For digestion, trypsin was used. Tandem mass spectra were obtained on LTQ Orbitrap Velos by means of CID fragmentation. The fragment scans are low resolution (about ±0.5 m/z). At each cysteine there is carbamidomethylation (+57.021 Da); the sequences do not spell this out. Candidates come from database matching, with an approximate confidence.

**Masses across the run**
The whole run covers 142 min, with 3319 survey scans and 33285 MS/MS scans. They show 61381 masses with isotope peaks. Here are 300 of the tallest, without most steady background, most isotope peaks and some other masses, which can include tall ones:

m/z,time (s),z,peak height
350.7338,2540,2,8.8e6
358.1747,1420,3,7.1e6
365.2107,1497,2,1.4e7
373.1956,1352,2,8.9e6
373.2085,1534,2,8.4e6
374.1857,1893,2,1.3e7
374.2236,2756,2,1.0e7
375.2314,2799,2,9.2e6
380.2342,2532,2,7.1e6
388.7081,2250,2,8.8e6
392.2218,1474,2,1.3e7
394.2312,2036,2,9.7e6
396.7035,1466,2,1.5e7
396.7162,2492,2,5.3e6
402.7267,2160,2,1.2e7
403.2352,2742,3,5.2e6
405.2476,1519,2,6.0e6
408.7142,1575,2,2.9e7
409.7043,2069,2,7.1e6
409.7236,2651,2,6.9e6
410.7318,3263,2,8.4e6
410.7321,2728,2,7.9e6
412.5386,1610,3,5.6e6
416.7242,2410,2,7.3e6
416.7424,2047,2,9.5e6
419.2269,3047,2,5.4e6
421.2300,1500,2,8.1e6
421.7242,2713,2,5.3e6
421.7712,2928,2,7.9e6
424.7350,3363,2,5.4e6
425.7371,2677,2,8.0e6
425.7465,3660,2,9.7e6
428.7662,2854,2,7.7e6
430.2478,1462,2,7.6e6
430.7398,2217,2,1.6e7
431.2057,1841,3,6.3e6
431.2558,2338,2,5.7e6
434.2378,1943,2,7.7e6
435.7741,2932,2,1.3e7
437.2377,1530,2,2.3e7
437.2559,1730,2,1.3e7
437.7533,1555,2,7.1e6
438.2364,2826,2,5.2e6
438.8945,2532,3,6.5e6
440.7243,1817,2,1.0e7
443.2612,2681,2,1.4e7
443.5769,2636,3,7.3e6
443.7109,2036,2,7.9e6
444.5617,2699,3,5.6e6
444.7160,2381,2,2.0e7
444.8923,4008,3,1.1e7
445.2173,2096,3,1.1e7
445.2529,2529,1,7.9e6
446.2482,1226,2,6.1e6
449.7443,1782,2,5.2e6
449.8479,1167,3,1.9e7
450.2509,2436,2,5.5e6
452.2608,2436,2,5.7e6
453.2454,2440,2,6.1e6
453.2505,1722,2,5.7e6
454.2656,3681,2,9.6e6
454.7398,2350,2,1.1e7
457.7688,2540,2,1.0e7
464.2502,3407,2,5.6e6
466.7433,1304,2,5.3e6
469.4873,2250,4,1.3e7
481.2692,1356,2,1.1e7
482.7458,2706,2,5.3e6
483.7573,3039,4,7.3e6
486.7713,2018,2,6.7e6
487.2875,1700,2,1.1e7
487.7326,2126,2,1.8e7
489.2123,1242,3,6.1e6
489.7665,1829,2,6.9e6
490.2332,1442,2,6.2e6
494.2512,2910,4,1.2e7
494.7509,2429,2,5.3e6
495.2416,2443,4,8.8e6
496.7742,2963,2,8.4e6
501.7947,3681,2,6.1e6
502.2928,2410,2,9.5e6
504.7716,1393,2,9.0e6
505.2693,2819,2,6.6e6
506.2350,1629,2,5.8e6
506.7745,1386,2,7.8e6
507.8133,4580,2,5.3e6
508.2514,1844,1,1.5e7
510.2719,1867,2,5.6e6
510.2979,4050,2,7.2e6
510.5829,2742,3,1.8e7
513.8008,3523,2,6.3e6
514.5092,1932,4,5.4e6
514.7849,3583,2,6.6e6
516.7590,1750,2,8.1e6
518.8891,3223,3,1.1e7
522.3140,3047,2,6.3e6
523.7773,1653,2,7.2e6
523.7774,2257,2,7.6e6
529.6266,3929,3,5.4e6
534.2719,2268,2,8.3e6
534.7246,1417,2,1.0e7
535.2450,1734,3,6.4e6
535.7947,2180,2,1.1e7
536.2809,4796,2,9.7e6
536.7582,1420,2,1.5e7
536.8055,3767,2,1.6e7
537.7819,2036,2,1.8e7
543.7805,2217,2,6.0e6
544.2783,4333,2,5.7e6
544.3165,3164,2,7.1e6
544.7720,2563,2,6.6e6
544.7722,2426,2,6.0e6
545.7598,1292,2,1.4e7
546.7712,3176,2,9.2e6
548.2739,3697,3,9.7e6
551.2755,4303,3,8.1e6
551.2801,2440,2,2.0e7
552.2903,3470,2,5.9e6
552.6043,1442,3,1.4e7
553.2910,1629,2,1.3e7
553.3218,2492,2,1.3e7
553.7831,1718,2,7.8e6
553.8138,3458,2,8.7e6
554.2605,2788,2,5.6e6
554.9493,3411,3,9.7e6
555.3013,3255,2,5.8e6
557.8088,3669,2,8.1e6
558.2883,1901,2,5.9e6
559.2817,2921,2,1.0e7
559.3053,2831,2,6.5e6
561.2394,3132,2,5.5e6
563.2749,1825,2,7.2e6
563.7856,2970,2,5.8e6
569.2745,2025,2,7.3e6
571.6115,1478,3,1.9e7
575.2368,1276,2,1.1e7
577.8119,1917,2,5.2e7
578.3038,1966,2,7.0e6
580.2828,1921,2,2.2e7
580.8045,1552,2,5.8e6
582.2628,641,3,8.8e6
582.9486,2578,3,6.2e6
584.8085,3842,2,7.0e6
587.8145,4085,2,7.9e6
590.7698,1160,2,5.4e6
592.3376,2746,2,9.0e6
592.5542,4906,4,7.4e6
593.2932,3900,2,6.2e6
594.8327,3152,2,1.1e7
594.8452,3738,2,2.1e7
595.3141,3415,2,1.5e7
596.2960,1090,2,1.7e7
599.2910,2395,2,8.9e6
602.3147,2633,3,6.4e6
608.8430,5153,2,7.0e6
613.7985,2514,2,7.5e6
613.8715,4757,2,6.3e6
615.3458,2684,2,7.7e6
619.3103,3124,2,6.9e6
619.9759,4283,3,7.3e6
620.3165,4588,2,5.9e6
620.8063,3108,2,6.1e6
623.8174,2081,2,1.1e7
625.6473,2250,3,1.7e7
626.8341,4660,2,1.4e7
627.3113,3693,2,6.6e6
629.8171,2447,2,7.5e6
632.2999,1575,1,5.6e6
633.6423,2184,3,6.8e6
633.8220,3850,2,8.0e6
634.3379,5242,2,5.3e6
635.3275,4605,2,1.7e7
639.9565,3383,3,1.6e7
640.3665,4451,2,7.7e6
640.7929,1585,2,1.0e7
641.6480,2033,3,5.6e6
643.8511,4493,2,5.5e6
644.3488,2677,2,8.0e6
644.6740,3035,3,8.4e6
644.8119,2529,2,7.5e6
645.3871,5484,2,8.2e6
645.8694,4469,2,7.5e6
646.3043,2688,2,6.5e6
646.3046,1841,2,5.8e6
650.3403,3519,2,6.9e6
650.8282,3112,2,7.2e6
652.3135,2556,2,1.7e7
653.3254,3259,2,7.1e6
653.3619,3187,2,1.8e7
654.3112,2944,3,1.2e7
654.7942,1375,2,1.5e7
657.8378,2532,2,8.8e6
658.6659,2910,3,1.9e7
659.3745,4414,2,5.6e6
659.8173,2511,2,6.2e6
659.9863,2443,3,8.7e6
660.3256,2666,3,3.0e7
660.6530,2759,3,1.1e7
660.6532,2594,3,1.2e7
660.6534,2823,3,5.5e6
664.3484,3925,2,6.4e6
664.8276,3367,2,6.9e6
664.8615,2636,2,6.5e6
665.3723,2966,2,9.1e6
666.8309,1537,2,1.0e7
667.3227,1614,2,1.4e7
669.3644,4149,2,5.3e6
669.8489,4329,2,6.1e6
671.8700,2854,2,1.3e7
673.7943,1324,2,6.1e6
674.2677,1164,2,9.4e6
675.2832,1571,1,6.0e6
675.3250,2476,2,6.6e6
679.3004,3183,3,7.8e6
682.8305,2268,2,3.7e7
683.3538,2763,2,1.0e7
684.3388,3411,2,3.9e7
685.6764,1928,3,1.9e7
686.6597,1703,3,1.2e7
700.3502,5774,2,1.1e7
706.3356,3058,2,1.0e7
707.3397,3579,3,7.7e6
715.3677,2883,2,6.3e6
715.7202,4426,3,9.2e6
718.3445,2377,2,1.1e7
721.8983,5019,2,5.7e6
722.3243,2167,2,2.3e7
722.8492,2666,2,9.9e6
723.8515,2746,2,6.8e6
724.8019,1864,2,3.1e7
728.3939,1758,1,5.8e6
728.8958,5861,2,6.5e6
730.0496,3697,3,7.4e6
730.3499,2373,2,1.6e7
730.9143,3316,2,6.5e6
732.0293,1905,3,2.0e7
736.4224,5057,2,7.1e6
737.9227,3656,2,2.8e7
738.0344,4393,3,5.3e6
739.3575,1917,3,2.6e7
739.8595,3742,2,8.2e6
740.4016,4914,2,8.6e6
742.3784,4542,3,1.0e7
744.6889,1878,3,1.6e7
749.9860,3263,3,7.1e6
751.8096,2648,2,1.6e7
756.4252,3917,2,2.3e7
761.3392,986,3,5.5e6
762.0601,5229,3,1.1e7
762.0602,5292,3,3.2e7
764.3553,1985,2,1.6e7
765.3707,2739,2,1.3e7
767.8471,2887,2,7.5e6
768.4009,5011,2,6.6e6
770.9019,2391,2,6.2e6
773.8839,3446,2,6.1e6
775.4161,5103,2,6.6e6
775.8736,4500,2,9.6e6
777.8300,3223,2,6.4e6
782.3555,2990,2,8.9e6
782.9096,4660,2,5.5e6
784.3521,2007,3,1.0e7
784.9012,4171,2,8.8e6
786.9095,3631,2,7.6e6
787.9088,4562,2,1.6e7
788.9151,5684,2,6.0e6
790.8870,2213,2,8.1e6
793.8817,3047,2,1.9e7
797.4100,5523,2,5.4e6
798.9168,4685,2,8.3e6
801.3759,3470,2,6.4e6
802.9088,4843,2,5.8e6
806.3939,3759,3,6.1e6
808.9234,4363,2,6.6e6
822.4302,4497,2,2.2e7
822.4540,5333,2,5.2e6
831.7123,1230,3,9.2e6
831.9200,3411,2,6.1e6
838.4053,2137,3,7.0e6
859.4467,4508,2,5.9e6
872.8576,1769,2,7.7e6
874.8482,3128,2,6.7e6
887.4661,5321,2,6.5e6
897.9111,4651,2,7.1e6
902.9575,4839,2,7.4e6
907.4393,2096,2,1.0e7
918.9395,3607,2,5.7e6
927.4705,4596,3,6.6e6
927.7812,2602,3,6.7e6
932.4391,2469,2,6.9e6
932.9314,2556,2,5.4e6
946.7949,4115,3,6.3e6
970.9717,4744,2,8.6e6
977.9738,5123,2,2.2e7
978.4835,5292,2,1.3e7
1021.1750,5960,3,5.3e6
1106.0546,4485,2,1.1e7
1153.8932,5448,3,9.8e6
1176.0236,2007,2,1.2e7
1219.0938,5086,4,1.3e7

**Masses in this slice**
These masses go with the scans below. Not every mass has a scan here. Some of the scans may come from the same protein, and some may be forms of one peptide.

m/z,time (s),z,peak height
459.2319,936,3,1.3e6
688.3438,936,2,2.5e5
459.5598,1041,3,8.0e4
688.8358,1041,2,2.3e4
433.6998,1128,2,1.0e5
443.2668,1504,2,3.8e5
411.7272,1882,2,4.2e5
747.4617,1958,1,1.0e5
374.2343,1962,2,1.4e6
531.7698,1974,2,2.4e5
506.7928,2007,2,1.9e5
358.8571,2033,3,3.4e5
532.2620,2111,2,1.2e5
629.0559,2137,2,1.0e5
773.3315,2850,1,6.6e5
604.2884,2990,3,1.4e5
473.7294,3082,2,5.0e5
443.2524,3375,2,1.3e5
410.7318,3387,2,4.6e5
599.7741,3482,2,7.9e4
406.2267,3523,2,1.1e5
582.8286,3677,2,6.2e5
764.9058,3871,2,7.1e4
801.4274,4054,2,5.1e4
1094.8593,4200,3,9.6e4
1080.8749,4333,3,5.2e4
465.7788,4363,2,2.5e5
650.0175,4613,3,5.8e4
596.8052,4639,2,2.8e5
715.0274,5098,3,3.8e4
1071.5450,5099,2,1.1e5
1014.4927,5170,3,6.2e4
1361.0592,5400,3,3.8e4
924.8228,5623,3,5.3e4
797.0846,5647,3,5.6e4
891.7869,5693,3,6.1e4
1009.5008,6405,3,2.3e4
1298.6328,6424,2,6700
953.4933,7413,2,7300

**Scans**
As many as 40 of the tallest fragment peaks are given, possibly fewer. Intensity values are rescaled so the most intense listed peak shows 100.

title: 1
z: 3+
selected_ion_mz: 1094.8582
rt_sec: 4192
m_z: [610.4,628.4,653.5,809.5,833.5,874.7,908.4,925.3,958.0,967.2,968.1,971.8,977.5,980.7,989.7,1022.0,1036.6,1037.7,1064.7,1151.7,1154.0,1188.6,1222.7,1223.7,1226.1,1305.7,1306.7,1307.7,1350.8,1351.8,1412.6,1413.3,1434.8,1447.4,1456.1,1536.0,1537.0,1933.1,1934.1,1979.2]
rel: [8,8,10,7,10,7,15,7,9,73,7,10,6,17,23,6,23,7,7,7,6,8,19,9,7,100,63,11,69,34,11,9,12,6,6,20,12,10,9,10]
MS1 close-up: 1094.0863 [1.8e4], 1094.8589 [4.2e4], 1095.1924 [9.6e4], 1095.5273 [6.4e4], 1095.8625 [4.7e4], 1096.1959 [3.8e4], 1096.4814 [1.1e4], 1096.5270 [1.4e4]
Identified fragments: no ion series assigned
Leading candidate: none found

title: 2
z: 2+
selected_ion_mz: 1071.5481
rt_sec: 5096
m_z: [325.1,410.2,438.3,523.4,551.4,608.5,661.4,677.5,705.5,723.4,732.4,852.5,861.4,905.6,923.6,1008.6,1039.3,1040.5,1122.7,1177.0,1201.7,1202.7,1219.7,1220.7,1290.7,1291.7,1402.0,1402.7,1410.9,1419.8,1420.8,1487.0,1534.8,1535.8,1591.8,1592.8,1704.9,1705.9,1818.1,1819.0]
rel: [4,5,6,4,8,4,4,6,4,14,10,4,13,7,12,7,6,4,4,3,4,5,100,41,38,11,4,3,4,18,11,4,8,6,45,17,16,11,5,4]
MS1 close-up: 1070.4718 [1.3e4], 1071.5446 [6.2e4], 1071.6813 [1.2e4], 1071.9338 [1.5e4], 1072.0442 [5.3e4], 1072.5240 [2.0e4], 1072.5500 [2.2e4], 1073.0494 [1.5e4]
Identified fragments: y6 at 661.4; y7 at 732.4; y8 at 861.4; y9 at 1008.6; y10 at 1122.7; y11 at 1219.7; y12 at 1290.7; y13 at 1419.8; y14 at 1534.8; y15 at 1591.8; y16 at 1704.9; y17 at 1818.1; b4 at 325.1; b5 at 438.3; b6 at 551.4; b7 at 608.5; b8 at 723.4; b9 at 852.5; b10 at 923.6; b14 at 1410.9; y11-H2O at 1201.7; y11-NH3 at 1202.7; y13-NH3 at 1402.7; b8-H2O at 705.5; b10-H2O at 905.6; a5 at 410.2; a6 at 523.4; y11 isotope at 1220.7; y12 isotope at 1291.7; y13 isotope at 1420.8; y14 isotope at 1535.8; y15 isotope at 1592.8; y16 isotope at 1705.9; y17 isotope at 1819.0
Leading candidate: PGGLLLGDEAPNFEANTTIGR
Match probability: 0.99

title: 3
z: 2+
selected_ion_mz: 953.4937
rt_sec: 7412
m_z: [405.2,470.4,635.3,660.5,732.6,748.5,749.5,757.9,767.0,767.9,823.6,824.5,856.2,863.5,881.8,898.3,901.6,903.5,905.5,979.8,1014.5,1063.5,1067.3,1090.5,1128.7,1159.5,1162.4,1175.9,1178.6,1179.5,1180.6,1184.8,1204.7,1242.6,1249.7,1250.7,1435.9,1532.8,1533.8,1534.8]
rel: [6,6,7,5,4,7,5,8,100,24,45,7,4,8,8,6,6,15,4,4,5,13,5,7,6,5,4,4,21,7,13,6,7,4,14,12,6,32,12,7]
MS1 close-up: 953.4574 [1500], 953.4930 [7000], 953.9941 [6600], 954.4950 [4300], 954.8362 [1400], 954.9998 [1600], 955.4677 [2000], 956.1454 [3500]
Identified fragments: y3 at 405.2; y5 at 635.3; y6 at 748.5; y7 at 863.5; y9 at 1063.5; y10 at 1178.6; y11 at 1249.7; y13 at 1532.8; y13^2+ at 767.0; y14^2+ at 823.6; y13-H2O^2+ at 757.9; y10 isotope at 1179.5; y11 isotope at 1250.7; y13 isotope at 1533.8
Leading candidate: IFLPWADLSDLMVTER
Match probability: 0.99

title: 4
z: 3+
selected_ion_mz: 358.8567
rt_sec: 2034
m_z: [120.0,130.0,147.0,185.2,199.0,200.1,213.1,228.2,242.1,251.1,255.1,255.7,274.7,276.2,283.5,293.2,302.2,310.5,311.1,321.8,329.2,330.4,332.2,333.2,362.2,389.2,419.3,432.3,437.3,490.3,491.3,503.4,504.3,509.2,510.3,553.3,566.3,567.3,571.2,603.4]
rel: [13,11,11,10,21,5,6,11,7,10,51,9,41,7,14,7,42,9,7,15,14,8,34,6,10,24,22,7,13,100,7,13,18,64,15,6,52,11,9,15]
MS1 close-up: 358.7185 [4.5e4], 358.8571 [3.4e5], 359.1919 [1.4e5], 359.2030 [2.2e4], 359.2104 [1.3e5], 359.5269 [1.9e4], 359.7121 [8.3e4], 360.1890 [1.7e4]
Identified fragments: y1 at 147.0; y3 at 362.2; y4 at 509.2; y4^2+ at 255.1; b2 at 251.1; b4 at 437.3; b5 at 566.3; b5^2+ at 283.5; b3-H2O at 332.2; b4-H2O at 419.3; b5-H2O^2+ at 274.7; immonium F at 120.0; y4 isotope at 510.3; b5 isotope at 567.3
Leading candidate: HLVSEFSQK
Match probability: 0.85
Competing matches: something else - 0.15
Protein: Pentitol phosphotransferase enzyme II, B component (sgaB, Q600R7, Mesomycoplasma hyopneumoniae)

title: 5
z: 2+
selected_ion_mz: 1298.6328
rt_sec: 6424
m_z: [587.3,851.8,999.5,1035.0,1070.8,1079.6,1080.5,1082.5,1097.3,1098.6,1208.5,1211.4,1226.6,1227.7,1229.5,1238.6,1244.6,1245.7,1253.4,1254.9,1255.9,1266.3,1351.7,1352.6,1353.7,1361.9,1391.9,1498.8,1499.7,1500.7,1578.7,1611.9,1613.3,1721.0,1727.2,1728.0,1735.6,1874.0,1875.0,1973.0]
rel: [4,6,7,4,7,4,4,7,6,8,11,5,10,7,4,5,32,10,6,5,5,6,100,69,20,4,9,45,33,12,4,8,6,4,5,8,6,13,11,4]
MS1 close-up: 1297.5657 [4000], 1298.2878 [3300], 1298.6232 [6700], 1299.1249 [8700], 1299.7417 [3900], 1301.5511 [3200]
Identified fragments: y12 at 1351.7; y13 at 1498.8; y14 at 1611.9; y16 at 1874.0; b11 at 1244.6; y5-H2O at 587.3; b11-H2O at 1226.6; b11-H2O isotope at 1227.7; b11 isotope at 1245.7; y12 isotope at 1352.6; y16 isotope at 1875.0
Leading candidate: GVYTSDVFDLFPGTYQTVEMTPK as its M+1 isotope
Match probability: 0.90

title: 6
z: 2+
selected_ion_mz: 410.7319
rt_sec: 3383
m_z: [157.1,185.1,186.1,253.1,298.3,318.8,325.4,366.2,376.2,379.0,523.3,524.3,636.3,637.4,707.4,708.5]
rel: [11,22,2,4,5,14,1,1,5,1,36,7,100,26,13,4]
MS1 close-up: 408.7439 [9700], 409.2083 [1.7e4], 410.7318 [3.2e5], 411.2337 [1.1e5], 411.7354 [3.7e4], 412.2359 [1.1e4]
Identified fragments: y3 at 376.2; y4 at 523.3; y5 at 636.3; y5^2+ at 318.8; y6 at 707.4; b2 at 185.1; b3 at 298.3; a2 at 157.1; y4 isotope at 524.3; y5 isotope at 637.4; y6 isotope at 708.5
Leading candidate: LALFNN(+0.98)K
Match probability: 0.60
Competing matches: LALFN(+0.98)NK - 0.35
The site of the modification is ambiguous.

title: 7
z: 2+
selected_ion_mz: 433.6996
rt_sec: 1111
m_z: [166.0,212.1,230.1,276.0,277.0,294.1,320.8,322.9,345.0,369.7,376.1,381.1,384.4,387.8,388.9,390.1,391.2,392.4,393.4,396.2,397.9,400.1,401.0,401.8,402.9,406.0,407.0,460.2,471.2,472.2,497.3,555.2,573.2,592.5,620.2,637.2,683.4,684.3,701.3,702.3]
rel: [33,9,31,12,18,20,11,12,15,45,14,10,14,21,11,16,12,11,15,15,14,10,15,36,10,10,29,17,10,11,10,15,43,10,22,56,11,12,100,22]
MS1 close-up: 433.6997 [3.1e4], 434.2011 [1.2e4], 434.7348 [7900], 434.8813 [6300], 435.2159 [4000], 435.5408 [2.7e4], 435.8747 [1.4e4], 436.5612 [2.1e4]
Identified fragments: y2 at 294.1; y3 at 407.0; y5 at 637.2; b2 at 230.1; b3 at 345.0; b4 at 460.2; b5 at 573.2; y3-NH3 at 390.1; y5-NH3 at 620.2; b2-H2O at 212.1; b5-H2O at 555.2
Leading candidate: TQDDLM(+15.99)K
Match probability: 0.60
Competing matches: something else - 0.40

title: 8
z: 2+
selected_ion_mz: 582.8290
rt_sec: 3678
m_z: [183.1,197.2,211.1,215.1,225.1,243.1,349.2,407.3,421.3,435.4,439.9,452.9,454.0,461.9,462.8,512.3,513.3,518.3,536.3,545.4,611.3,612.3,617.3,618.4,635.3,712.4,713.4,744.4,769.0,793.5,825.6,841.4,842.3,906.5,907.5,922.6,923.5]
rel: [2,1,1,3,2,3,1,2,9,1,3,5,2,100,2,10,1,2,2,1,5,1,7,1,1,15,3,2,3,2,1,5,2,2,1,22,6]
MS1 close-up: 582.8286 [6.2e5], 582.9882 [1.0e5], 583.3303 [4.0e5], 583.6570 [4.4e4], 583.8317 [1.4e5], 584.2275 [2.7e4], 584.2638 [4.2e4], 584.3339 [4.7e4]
Identified fragments: y3 at 349.2; y4 at 512.3; y5 at 611.3; y6 at 712.4; y8 at 922.6; y8^2+ at 461.9; y9^2+ at 518.3; b2 at 243.1; y8-H2O^2+ at 452.9; b5-H2O at 536.3; a2 at 215.1; y4 isotope at 513.3; y5 isotope at 612.3; y6 isotope at 713.4; y8 isotope at 923.5
Leading candidate: EIPITVYTTK
Match probability: 0.98

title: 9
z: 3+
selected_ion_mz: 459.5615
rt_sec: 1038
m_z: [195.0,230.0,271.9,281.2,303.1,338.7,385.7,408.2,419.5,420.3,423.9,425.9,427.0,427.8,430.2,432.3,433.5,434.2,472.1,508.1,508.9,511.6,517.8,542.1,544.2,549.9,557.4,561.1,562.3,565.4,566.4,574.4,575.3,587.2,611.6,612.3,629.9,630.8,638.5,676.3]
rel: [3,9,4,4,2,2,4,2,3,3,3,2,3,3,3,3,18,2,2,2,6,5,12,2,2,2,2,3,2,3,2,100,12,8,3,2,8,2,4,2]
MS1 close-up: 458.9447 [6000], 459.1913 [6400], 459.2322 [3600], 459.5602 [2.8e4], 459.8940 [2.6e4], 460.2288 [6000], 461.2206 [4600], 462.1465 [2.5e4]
Identified fragments: y2 at 303.1; y3 at 432.3; y4 at 561.1; y5 at 676.3; y5^2+ at 338.7; y8^2+ at 517.8; y9^2+ at 574.4; y10^2+ at 638.5; b2 at 230.0
Leading candidate: TQIEQTN(+0.98)EERK
Match probability: 0.95

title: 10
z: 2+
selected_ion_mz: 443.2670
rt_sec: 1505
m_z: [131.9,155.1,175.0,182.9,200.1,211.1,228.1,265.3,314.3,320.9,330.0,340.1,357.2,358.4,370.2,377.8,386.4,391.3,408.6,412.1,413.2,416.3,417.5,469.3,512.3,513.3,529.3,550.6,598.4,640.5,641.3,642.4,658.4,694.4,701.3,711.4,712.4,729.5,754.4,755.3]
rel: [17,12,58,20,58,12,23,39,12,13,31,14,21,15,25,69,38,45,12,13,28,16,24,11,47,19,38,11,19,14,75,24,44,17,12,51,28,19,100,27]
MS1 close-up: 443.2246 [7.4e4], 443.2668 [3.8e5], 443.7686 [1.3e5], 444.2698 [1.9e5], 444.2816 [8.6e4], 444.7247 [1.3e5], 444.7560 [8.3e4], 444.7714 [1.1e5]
Identified fragments: y1 at 175.0; y4 at 529.3; y4^2+ at 265.3; y5 at 658.4; y5^2+ at 330.0; y6^2+ at 386.4; b2 at 228.1; b3 at 357.2; b6 at 711.4; y3-NH3 at 413.2; b2-NH3 at 211.1; b3-NH3 at 340.1; b6-NH3 at 694.4; a2 at 200.1; b6 isotope at 712.4
Leading candidate: NIEVVRR
Match probability: 0.60
Competing matches: something else - 0.40

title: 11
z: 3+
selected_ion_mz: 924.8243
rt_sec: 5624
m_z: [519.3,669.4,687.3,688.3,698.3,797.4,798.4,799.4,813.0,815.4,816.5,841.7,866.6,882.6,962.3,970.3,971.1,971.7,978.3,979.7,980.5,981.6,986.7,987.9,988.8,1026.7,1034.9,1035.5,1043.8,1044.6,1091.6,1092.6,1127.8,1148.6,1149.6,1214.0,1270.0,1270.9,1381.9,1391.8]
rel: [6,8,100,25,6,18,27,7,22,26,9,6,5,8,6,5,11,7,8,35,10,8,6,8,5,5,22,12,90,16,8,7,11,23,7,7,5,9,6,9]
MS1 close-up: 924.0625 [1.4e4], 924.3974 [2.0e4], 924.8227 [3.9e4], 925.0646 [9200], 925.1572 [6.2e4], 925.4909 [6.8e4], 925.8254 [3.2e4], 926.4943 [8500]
Identified fragments: y5 at 519.3; y7 at 687.3; y8 at 815.4; y10 at 1091.6; y11 at 1148.6; y13 at 1391.8; b6 at 698.3; b7 at 797.4; b9 at 981.6; b13 at 1381.9; b15^2+ at 813.0; b16^2+ at 841.7; b18^2+ at 979.7; b19^2+ at 1043.8; b21^2+ at 1127.8; y7-H2O at 669.4; y8-NH3 at 798.4; b19-H2O^2+ at 1034.9; a8 at 882.6; y7 isotope at 688.3; y8-NH3 isotope at 799.4; y8 isotope at 816.5; y11 isotope at 1149.6
Leading candidate: NRQEGLVIASSLLNEGYLQPAGDLSK
Match probability: 0.90

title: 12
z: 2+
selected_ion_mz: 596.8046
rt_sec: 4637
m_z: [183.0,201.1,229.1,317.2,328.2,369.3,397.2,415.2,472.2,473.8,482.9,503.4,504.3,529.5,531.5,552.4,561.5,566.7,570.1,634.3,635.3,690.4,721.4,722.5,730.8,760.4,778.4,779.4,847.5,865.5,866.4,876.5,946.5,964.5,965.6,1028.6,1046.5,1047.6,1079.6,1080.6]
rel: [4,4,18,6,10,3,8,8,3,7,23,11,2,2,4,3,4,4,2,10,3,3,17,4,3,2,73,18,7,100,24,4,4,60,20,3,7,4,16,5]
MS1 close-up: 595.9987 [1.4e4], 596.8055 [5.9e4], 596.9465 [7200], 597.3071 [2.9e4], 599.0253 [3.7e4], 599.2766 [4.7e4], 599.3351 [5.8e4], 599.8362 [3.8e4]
Identified fragments: y3 at 317.2; y4 at 503.4; y5 at 634.3; y6 at 721.4; y7 at 778.4; y8 at 865.5; y9 at 964.5; y9^2+ at 482.9; y10 at 1079.6; b2 at 229.1; b3 at 328.2; b4 at 415.2; b5 at 472.2; b7 at 690.4; b8 at 876.5; b10 at 1046.5; y7-H2O at 760.4; y8-H2O at 847.5; y9-H2O at 946.5; b4-H2O at 397.2; b10-H2O at 1028.6; a2 at 201.1; y4 isotope at 504.3; y5 isotope at 635.3; y6 isotope at 722.5; y7 isotope at 779.4; y8 isotope at 866.4; y9 isotope at 965.6; b10 isotope at 1047.6; y10 isotope at 1080.6
Leading candidate: IDVSGSMWGIK
Match probability: 0.99

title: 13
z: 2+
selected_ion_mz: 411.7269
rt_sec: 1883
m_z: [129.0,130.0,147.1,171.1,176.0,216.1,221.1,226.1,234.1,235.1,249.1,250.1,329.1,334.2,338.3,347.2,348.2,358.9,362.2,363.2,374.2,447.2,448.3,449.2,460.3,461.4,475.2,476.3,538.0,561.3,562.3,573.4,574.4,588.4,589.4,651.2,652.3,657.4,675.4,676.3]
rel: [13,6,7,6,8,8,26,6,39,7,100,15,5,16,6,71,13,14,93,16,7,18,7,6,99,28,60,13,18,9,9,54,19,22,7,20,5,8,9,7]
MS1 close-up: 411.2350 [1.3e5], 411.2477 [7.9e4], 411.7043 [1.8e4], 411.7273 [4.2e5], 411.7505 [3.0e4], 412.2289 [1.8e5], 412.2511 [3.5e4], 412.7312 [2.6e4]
Identified fragments: y1 at 147.1; y3 at 374.2; y4 at 475.2; y5 at 588.4; y6 at 675.4; y6^2+ at 338.3; b2 at 235.1; b4 at 449.2; b5 at 562.3; b6 at 676.3; y1-H2O at 129.0; y6-H2O at 657.4; y4 isotope at 476.3; y5 isotope at 589.4
Leading candidate: M(+15.99)SLTLNK
Match probability: 0.85
Competing matches: something else - 0.15

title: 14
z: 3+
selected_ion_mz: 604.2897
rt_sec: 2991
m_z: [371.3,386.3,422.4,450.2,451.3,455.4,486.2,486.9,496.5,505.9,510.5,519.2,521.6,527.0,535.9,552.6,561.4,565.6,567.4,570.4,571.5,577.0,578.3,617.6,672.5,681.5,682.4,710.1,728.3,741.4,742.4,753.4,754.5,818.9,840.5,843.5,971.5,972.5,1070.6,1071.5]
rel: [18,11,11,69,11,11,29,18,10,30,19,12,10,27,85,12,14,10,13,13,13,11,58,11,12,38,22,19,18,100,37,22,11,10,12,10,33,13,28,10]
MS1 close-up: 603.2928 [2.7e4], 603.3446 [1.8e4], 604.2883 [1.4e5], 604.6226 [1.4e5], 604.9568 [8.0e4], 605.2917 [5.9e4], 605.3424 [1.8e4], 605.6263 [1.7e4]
Identified fragments: y4 at 450.2; y5 at 578.3; y6 at 741.4; y6^2+ at 371.3; y7 at 840.5; b4 at 455.4; b5 at 570.4; b7 at 728.3; b8 at 843.5; b8^2+ at 422.4; b9 at 971.5; b9^2+ at 486.2; b10 at 1070.6; b10^2+ at 535.9; b11^2+ at 617.6; b12^2+ at 681.5; b13^2+ at 710.1; b10-H2O^2+ at 527.0; b12-H2O^2+ at 672.5; b15^2+ or y15-H2O^2+ at 818.9; y4 isotope at 451.3; y6 isotope at 742.4; b9 isotope at 972.5; b10 isotope at 1071.5
Leading candidate: RGLQDSADQVYQGAM(+15.99)R
Match probability: 0.99

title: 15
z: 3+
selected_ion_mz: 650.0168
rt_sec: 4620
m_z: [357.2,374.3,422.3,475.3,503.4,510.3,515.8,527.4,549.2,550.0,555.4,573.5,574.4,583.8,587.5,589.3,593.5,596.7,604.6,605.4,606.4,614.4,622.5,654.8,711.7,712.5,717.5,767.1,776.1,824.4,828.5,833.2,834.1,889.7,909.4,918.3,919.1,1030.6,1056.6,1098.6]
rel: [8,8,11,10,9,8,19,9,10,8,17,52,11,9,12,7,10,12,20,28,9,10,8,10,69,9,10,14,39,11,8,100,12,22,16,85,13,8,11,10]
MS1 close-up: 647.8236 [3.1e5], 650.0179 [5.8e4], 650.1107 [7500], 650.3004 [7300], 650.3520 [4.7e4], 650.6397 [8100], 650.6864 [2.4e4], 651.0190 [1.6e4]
Identified fragments: y4 at 374.3; y5 at 475.3; y6 at 604.6; y7 at 717.5; y10 at 1030.6; y10^2+ at 515.8; y11^2+ at 573.5; y12^2+ at 654.8; y13^2+ at 711.7; y14^2+ at 776.1; y15^2+ at 833.2; y16^2+ at 889.7; y16^3+ at 593.5; y17^2+ at 918.3; b5 at 527.4; y4-NH3 at 357.2; y8-NH3 at 828.5; b5-NH3 at 510.3
Leading candidate: IGLNELYN(+0.98)GQKLETIGGK
Match probability: 0.95

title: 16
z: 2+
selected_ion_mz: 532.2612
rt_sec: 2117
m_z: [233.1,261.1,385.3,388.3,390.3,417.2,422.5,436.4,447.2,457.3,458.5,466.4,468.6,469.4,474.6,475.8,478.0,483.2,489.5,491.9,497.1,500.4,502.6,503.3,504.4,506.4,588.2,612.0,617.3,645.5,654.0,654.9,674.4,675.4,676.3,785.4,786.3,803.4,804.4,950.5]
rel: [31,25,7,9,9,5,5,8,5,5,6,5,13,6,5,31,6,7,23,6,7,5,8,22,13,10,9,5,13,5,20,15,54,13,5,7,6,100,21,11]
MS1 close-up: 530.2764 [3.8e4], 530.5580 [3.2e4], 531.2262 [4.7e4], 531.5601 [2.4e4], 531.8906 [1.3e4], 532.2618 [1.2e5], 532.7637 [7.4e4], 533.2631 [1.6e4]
Identified fragments: y3 at 388.3; y4 at 503.3; y5 at 617.3; y6 at 674.4; y7 at 803.4; y8 at 950.5; y8^2+ at 475.8; b2 at 261.1; b3 at 390.3; b4 at 447.2; y7-H2O at 785.4; a2 at 233.1; y6 isotope at 675.4; y7 isotope at 804.4
Leading candidate: IFEGNN(+0.98)NVR
Match probability: 0.85
Competing matches: IFEGN(+0.98)NNVR - 0.10
The site of the modification is ambiguous.

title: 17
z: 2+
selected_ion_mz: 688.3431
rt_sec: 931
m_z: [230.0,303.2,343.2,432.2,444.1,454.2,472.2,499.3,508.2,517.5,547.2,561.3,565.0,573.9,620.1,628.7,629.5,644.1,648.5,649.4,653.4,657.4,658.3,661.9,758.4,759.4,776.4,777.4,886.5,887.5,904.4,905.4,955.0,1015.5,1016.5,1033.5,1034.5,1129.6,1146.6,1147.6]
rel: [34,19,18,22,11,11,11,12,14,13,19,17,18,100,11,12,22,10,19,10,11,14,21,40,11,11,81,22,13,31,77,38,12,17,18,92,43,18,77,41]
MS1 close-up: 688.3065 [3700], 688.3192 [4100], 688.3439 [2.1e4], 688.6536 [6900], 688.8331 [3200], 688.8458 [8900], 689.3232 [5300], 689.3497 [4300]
Relative to scan 9, the neutral mass is about 0.99 Da lighter. Recurring here: scan 9's b2, y2, y3, y4, y8^2+ and y9^2+.
Identified fragments: y2 at 303.2; y3 at 432.2; y4 at 561.3; y6 at 776.4; y7 at 904.4; y8 at 1033.5; y8^2+ at 517.5; y9 at 1146.6; y9^2+ at 573.9; b2 at 230.0; b3 at 343.2; b4 at 472.2; y5-NH3 at 658.3; y6-H2O at 758.4; y6-NH3 at 759.4; y7-H2O at 886.5; y7-NH3 at 887.5; y8-H2O at 1015.5; y8-NH3 at 1016.5; y8-H2O^2+ at 508.2; y9-NH3 at 1129.6; b4-H2O at 454.2; y6 isotope at 777.4; y7 isotope at 905.4; y8 isotope at 1034.5; y9 isotope at 1147.6
Leading candidate: TQIEQTNEERK
Match probability: 0.99

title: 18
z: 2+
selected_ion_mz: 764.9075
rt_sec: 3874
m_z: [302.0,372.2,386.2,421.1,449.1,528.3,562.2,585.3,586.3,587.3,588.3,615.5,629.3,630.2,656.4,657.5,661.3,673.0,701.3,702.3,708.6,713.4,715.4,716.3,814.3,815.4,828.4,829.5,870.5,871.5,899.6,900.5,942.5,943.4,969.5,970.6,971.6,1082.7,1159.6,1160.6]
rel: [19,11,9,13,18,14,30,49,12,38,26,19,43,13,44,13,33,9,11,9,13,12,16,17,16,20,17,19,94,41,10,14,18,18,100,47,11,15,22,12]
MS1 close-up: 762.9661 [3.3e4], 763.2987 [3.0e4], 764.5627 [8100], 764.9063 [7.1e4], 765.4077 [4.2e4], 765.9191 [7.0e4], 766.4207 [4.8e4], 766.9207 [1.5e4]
Identified fragments: y5 at 587.3; y6 at 715.4; y7 at 828.4; y8 at 899.6; y9 at 970.6; b6 at 630.2; b7 at 701.3; b8 at 814.3; b9 at 942.5; y9 isotope at 971.6
Leading candidate: MAQVEAALQPETLK
Match probability: 0.85
Competing matches: something else - 0.15

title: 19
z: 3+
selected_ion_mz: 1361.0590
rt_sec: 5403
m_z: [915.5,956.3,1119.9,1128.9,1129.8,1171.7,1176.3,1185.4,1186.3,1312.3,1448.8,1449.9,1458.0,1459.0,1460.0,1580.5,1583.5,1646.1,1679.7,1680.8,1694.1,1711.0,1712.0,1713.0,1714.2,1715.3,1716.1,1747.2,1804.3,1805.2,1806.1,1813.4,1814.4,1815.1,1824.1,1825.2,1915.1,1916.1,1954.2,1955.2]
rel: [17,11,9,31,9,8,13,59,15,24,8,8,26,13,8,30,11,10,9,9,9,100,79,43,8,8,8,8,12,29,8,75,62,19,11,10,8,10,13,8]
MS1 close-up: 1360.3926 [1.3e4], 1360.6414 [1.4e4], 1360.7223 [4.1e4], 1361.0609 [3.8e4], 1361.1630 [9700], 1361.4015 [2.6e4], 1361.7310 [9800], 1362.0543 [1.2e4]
Identified fragments: no ion series assigned
Leading candidate: unknown

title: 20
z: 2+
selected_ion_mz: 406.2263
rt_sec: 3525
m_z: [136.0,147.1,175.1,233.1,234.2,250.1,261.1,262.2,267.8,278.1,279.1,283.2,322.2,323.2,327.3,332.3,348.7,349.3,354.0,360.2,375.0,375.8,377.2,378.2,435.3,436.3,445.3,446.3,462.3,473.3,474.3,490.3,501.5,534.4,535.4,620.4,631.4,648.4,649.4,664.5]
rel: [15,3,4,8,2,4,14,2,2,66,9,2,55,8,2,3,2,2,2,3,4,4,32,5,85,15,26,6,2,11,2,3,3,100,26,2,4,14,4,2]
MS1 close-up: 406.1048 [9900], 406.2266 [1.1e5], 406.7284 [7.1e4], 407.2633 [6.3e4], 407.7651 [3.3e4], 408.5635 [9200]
Identified fragments: y1 at 175.1; y2 at 262.2; y3 at 377.2; y4 at 490.3; b3 at 322.2; b4 at 435.3; y3-NH3 at 360.2; y4-NH3 at 473.3; y3 isotope at 378.2; b4 isotope at 436.3; y4-NH3 isotope at 474.3
Leading candidate: LAHLDSR
Match probability: 0.65
Competing matches: FLAASFR - 0.05; IHAEVSR - 0.05; something else - 0.25
Different peptides fit this precursor.

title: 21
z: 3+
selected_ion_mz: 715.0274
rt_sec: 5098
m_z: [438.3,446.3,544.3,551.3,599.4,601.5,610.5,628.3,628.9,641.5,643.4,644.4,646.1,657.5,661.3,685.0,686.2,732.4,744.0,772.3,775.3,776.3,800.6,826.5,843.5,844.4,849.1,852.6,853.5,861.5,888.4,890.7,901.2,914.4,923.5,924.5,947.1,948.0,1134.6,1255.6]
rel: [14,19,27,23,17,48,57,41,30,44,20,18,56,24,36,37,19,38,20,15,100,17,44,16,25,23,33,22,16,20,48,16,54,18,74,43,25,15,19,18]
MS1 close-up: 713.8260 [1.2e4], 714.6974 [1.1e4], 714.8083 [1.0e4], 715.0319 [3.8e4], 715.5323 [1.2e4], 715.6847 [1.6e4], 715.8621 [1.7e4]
Relative to scan 2, the neutral mass is about 0.98 Da heavier. The peaks in common include that scan's b5, b6, b9, b10, y6, y7 and y8.
Identified fragments: y4 at 446.3; y6 at 661.3; y7 at 732.4; y8 at 861.5; y12^2+ at 646.1; b5 at 438.3; b6 at 551.3; b9 at 852.6; b10 at 923.5; y6-H2O at 643.4; y8-H2O at 843.5; b10 isotope at 924.5
Leading candidate: PGGLLLGDEAPN(+0.98)FEANTTIGR
Match probability: 0.65
Competing matches: PGGLLLGDEAPNFEANTTIGR as its M+1 isotope - 0.10; something else - 0.25
The extra dalton could be deamidation or an isotope peak.

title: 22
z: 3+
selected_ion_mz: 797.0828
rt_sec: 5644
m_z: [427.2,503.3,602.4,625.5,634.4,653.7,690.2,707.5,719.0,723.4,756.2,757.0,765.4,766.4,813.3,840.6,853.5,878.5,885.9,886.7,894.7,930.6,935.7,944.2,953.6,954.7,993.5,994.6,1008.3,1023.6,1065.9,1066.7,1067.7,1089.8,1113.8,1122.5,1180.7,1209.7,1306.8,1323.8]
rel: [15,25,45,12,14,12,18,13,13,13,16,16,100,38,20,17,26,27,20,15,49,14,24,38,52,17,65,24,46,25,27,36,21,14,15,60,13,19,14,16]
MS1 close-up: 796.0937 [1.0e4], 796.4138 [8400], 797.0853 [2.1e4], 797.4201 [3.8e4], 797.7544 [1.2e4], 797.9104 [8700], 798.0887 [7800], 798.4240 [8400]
Identified fragments: y4 at 503.3; y5 at 602.4; y6 at 765.4; y7 at 878.5; y8 at 993.5; y9 at 1122.5; y10 at 1209.7; y11 at 1323.8; y12^2+ at 719.0; b8 at 840.6; b9 at 953.6; b10 at 1066.7; b11 at 1180.7; b12^2+ at 634.4; b15^2+ at 813.3; b16^2+ at 894.7; b17^2+ at 944.2; b18^2+ at 1008.3; b19^2+ at 1065.9; b12-H2O^2+ at 625.5; b16-NH3^2+ or b16-H2O^2+ at 885.9; y6 isotope at 766.4; b9 isotope at 954.7; y8 isotope at 994.6; b10 isotope at 1067.7
Leading candidate: FVASHIANILNSEDLYVQDLK
Match probability: 0.99

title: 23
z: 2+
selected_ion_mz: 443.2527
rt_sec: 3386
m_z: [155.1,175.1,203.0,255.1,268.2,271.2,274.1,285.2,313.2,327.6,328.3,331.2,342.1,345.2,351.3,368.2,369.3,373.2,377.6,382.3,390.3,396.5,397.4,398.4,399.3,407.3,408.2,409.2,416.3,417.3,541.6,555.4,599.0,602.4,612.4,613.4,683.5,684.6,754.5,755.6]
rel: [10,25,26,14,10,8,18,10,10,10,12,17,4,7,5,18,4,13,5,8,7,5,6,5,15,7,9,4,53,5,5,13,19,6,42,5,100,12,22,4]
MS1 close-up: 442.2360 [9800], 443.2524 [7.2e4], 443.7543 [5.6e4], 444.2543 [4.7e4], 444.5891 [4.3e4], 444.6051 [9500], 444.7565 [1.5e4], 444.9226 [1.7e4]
Identified fragments: y3 at 345.2; y6 at 612.4; y7 at 683.5; y8 at 754.5; y8^2+ at 377.6; b2 at 203.0; y3-NH3 at 328.3; y1 or a2 at 175.1; b3 or y2 at 274.1; y6 isotope at 613.4; y7 isotope at 684.6; y8 isotope at 755.6
Leading candidate: MAAPAVAVR
Match probability: 0.98

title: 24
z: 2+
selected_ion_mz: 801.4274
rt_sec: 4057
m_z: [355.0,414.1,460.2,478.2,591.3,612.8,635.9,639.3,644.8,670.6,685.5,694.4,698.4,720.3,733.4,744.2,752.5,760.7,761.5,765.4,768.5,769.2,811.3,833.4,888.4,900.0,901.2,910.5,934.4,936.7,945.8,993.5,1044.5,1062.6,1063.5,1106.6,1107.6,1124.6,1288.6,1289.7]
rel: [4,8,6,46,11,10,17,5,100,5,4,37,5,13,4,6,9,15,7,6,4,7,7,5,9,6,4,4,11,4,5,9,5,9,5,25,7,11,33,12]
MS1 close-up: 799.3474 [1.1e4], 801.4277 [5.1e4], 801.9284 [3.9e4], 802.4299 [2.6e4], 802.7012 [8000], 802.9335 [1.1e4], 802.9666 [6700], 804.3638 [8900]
Identified fragments: y4 at 478.2; y5 at 591.3; y6 at 720.3; y7 at 833.4; y8 at 934.4; y9 at 1062.6; y11 at 1288.6; y11^2+ at 644.8; y12^2+ at 694.4; b7 at 769.2; b10 at 1124.6; y4-H2O at 460.2; y9-H2O at 1044.5; y11-H2O^2+ at 635.9; b7-NH3 at 752.5; b9-H2O at 993.5; b10-H2O at 1106.6; y9 isotope at 1063.5; y11 isotope at 1289.7
Leading candidate: ITVPEQTLEIPSM(+15.99)K
Match probability: 0.80
Competing matches: ITVPEQTLEIP(+15.99)SMK - 0.20
The site of the modification is ambiguous.

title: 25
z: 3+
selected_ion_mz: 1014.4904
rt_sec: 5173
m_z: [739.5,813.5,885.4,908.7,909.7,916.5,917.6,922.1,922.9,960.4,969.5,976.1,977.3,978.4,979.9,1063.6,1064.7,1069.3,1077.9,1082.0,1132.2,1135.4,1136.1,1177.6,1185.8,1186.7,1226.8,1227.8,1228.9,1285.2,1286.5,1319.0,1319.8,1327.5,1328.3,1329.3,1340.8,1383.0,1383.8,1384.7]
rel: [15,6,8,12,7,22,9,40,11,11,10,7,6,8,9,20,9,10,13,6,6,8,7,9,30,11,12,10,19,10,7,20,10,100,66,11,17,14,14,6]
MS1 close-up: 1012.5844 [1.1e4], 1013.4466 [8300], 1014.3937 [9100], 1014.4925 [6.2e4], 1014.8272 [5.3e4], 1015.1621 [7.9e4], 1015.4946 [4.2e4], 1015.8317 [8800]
Identified fragments: y10 at 916.5; y12 at 1226.8; y13 at 1340.8; y14^2+ at 739.5; y20^2+ at 1077.9; y21^2+ at 1135.4; y22^2+ at 1185.8; y25^2+ at 1327.5; y25^3+ at 885.4; y27^3+ at 960.4; b16^2+ at 908.7; b22^2+ at 1228.9; b23^2+ at 1285.2; y26-H2O^3+ at 922.1; b9-H2O at 969.5; y11 or b18^2+ at 1063.6; y10 isotope at 917.6; y12 isotope at 1227.8
Leading candidate: YPQPSVTDVTQNSFHNYFGGSEIVVAGK
Match probability: 0.90

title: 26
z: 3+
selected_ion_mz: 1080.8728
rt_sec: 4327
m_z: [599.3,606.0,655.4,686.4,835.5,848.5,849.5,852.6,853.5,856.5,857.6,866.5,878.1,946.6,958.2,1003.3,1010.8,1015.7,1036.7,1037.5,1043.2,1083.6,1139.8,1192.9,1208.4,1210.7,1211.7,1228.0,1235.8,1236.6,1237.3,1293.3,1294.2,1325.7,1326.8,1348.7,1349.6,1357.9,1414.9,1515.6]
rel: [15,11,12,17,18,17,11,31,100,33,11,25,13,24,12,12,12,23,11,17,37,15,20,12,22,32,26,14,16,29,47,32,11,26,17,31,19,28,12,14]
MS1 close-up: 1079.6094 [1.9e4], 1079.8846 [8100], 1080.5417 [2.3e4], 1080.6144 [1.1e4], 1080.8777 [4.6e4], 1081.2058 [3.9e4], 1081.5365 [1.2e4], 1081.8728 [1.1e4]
Identified fragments: y5 at 599.3; y6 at 686.4; y8 at 856.5; y11 at 1210.7; y11^2+ at 606.0; y12 at 1325.7; y22^2+ at 1237.3; y23^2+ at 1293.3; y25^2+ at 1414.9; y27^2+ at 1515.6; y28^3+ at 1043.2; b6 at 655.4; b11 at 1235.8; b12 at 1348.7; b23^3+ at 852.6; y8 isotope at 857.6; y11 isotope at 1211.7; y12 isotope at 1326.8; b12 isotope at 1349.6
Leading candidate: LPTTLELGHCIIHAEN(+0.98)DDKPEGLSPNVNR
Match probability: 0.40
Competing matches: LPTTLELGHCIIHAENDDKPEGLSPNVNR as its M+1 isotope - 0.20; something else - 0.40
The extra dalton could be deamidation or an isotope peak.

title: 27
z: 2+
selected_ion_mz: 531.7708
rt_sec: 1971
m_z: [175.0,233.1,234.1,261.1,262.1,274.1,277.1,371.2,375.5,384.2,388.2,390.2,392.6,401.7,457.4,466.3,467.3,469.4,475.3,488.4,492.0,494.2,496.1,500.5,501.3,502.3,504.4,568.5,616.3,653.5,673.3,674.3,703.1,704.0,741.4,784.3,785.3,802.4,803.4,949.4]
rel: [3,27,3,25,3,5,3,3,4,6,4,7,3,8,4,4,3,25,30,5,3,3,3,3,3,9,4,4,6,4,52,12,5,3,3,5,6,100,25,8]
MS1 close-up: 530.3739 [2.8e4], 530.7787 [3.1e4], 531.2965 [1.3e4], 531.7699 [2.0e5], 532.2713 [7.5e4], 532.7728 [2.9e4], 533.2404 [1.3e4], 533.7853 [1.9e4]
Against scan 16, this peptide measures about 0.98 Da lighter. The peaks in common include scan 16's b2, b3, y3 and y8^2+.
Identified fragments: y1 at 175.0; y2 at 274.1; y3 at 388.2; y4 at 502.3; y5 at 616.3; y6 at 673.3; y7 at 802.4; y7^2+ at 401.7; y8 at 949.4; y8^2+ at 475.3; b2 at 261.1; b3 at 390.2; y3-NH3 at 371.2; y7-H2O at 784.3; y7-NH3 at 785.3; a2 at 233.1; y6 isotope at 674.3; y7 isotope at 803.4
Leading candidate: IFEGNNNVR
Match probability: 0.99

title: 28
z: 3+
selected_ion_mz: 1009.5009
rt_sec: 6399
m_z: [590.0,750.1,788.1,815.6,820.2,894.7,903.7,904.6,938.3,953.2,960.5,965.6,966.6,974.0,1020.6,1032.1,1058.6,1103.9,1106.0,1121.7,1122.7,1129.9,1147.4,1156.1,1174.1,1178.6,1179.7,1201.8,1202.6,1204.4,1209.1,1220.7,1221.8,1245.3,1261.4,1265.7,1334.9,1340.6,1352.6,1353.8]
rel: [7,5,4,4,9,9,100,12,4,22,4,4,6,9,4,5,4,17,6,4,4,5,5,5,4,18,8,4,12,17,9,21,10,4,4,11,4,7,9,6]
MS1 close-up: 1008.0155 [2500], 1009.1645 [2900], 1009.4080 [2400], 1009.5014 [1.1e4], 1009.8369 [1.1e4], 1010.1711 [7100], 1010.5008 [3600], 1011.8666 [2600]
Identified fragments: y10 at 1178.6; y10^2+ at 590.0; y11 at 1265.7; y12 at 1352.6; y16^2+ at 903.7; y17^2+ at 953.2; y22^2+ at 1209.1; b9 at 1020.6; b10 at 1121.7; b11 at 1220.7; b14^2+ at 788.1; b11-H2O at 1202.6; y7 or b7 at 820.2; y16-H2O^2+ or y16-NH3^2+ at 894.7; y20^2+ or b20^2+ at 1103.9; y10 isotope at 1179.7; b11 isotope at 1221.8; y12 isotope at 1353.8
Leading candidate: LFN(+0.98)SFPITVTVPQEVSSPNFMENVAEK as its M+1 isotope
Match probability: 0.75
Competing matches: LFN(+0.98)SFPITVTVPQ(+0.98)EVSSPNFMENVAEK - 0.15; something else - 0.10

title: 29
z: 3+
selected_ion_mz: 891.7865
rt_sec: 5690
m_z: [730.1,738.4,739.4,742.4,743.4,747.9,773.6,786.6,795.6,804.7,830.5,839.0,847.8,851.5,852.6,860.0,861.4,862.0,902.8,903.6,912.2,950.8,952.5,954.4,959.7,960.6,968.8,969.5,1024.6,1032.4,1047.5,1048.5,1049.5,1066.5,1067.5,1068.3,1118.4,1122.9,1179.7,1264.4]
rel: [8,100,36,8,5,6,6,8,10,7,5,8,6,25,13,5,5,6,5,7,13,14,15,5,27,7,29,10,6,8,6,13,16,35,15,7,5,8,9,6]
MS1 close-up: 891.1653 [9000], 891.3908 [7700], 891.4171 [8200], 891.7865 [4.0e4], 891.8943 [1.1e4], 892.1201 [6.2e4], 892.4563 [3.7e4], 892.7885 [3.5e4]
Identified fragments: y6 at 738.4; y7 at 851.5; y8 at 952.5; y9 at 1066.5; y10 at 1179.7; b7 at 830.5; b9 at 1032.4; b15^2+ at 861.4; b16^2+ at 912.2; b17^2+ at 968.8; b22^2+ at 1264.4; y9-H2O at 1048.5; y9-NH3 at 1049.5; b14-H2O^2+ at 795.6; b17-H2O^2+ at 959.7; y6 isotope at 739.4; y7 isotope at 852.6
Leading candidate: SRDVMLQTTFLDSINTLPTTYEK
Match probability: 0.99

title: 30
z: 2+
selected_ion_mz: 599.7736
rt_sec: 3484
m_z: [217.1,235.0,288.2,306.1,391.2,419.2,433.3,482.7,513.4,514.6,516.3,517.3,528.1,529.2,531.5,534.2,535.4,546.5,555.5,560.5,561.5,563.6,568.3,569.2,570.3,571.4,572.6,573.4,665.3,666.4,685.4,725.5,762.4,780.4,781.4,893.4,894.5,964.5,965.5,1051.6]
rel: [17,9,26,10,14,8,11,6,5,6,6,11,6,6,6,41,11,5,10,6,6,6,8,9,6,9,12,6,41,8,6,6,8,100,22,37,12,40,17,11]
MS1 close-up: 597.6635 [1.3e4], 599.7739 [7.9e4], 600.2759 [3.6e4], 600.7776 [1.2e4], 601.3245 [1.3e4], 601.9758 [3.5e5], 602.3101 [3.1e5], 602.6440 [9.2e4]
Identified fragments: y4 at 433.3; y5 at 534.2; y6 at 665.3; y7 at 780.4; y8 at 893.4; y9 at 964.5; y9^2+ at 482.7; y10 at 1051.6; b2 at 235.0; b3 at 306.1; b4 at 419.2; y7-H2O at 762.4; b2-H2O at 217.1; b3-H2O at 288.2; a4 at 391.2; y5-NH3 or y10-H2O^2+ at 517.3; y5 isotope at 535.4; y6 isotope at 666.4; y7 isotope at 781.4; y8 isotope at 894.5; y9 isotope at 965.5
Leading candidate: FSALDMTNN(+0.98)GK
Match probability: 0.80
Competing matches: FSALDMTN(+0.98)NGK - 0.15
The site of the modification is ambiguous.

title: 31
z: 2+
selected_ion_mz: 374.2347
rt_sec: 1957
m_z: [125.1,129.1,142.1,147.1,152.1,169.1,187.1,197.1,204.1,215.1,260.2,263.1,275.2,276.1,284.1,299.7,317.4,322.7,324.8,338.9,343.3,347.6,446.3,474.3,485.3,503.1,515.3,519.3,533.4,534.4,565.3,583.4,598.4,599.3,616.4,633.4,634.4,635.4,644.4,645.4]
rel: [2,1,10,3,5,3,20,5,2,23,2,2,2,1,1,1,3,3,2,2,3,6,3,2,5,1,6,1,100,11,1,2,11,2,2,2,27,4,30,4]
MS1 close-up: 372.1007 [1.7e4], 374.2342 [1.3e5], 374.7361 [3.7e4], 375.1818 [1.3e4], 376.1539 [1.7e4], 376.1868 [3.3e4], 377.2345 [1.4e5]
Identified fragments: y1 at 147.1; y2 at 260.2; y4 at 446.3; y5 at 533.4; y6 at 634.4; b2 at 215.1; y5-H2O at 515.3; b2-H2O at 197.1; b6-H2O at 583.4; a2 at 187.1; y5 isotope at 534.4; y6 isotope at 635.4
Leading candidate: LTSSVLK
Match probability: 0.85
Competing matches: something else - 0.15

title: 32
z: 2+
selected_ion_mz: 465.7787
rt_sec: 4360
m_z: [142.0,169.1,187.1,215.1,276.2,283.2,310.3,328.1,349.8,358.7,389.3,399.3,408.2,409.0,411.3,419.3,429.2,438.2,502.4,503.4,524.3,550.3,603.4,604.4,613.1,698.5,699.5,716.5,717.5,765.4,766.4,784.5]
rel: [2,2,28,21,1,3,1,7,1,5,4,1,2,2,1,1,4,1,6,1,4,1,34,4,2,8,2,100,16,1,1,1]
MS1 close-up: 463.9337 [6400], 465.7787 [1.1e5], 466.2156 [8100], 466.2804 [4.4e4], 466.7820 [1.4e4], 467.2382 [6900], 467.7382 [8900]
Identified fragments: y2 at 276.2; y3 at 389.3; y4 at 502.4; y5 at 603.4; y6 at 716.5; y6^2+ at 358.7; b2 at 215.1; b3 at 328.1; b4 at 429.2; b7 at 784.5; y6-H2O at 698.5; b5-H2O at 524.3; a2 at 187.1; y4 isotope at 503.4; y5 isotope at 604.4; y6 isotope at 717.5
Leading candidate: DVLTIIEK
Match probability: 0.99

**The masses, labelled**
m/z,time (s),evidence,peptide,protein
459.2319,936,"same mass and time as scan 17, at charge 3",TQIEQTNEERK,-
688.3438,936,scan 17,TQIEQTNEERK,-
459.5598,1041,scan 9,TQIEQTN(+0.98)EERK,-
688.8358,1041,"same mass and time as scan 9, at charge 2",TQIEQTN(+0.98)EERK,-
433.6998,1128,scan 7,TQDDLM(+15.99)K (uncertain),-
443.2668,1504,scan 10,NIEVVRR (uncertain),-
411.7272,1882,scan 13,M(+15.99)SLTLNK,-
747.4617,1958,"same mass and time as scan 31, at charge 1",LTSSVLK,-
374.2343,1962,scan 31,LTSSVLK,-
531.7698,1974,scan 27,IFEGNNNVR,-
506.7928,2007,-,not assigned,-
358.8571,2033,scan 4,HLVSEFSQK,sgaB
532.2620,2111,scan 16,IFEGNN(+0.98)NVR (site uncertain),-
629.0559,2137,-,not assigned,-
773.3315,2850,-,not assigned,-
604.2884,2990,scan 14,RGLQDSADQVYQGAM(+15.99)R,-
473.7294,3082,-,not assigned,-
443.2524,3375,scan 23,MAAPAVAVR,-
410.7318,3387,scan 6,LALFNN(+0.98)K (site uncertain),-
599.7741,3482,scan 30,FSALDMTNN(+0.98)GK (site uncertain),-
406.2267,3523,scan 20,LAHLDSR (uncertain),-
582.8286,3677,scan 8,EIPITVYTTK,-
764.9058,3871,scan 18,MAQVEAALQPETLK,-
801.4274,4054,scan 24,ITVPEQTLEIPSM(+15.99)K (site uncertain),-
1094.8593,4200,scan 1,not assigned,-
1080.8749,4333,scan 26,LPTTLELGHCIIHAEN(+0.98)DDKPEGLSPNVNR (only a guess),-
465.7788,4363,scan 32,DVLTIIEK,-
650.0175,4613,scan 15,IGLNELYN(+0.98)GQKLETIGGK,-
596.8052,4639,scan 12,IDVSGSMWGIK,-
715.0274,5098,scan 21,PGGLLLGDEAPN(+0.98)FEANTTIGR (uncertain),-
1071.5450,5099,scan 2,PGGLLLGDEAPNFEANTTIGR,-
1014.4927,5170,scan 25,YPQPSVTDVTQNSFHNYFGGSEIVVAGK,-
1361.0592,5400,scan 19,not assigned,-
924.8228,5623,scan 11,NRQEGLVIASSLLNEGYLQPAGDLSK,-
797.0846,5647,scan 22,FVASHIANILNSEDLYVQDLK,-
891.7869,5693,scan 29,SRDVMLQTTFLDSINTLPTTYEK,-
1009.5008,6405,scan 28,LFN(+0.98)SFPITVTVPQEVSSPNFMENVAEK as its M+1 isotope (modification uncertain),-
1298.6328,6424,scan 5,GVYTSDVFDLFPGTYQTVEMTPK as its M+1 isotope,-
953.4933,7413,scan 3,IFLPWADLSDLMVTER,-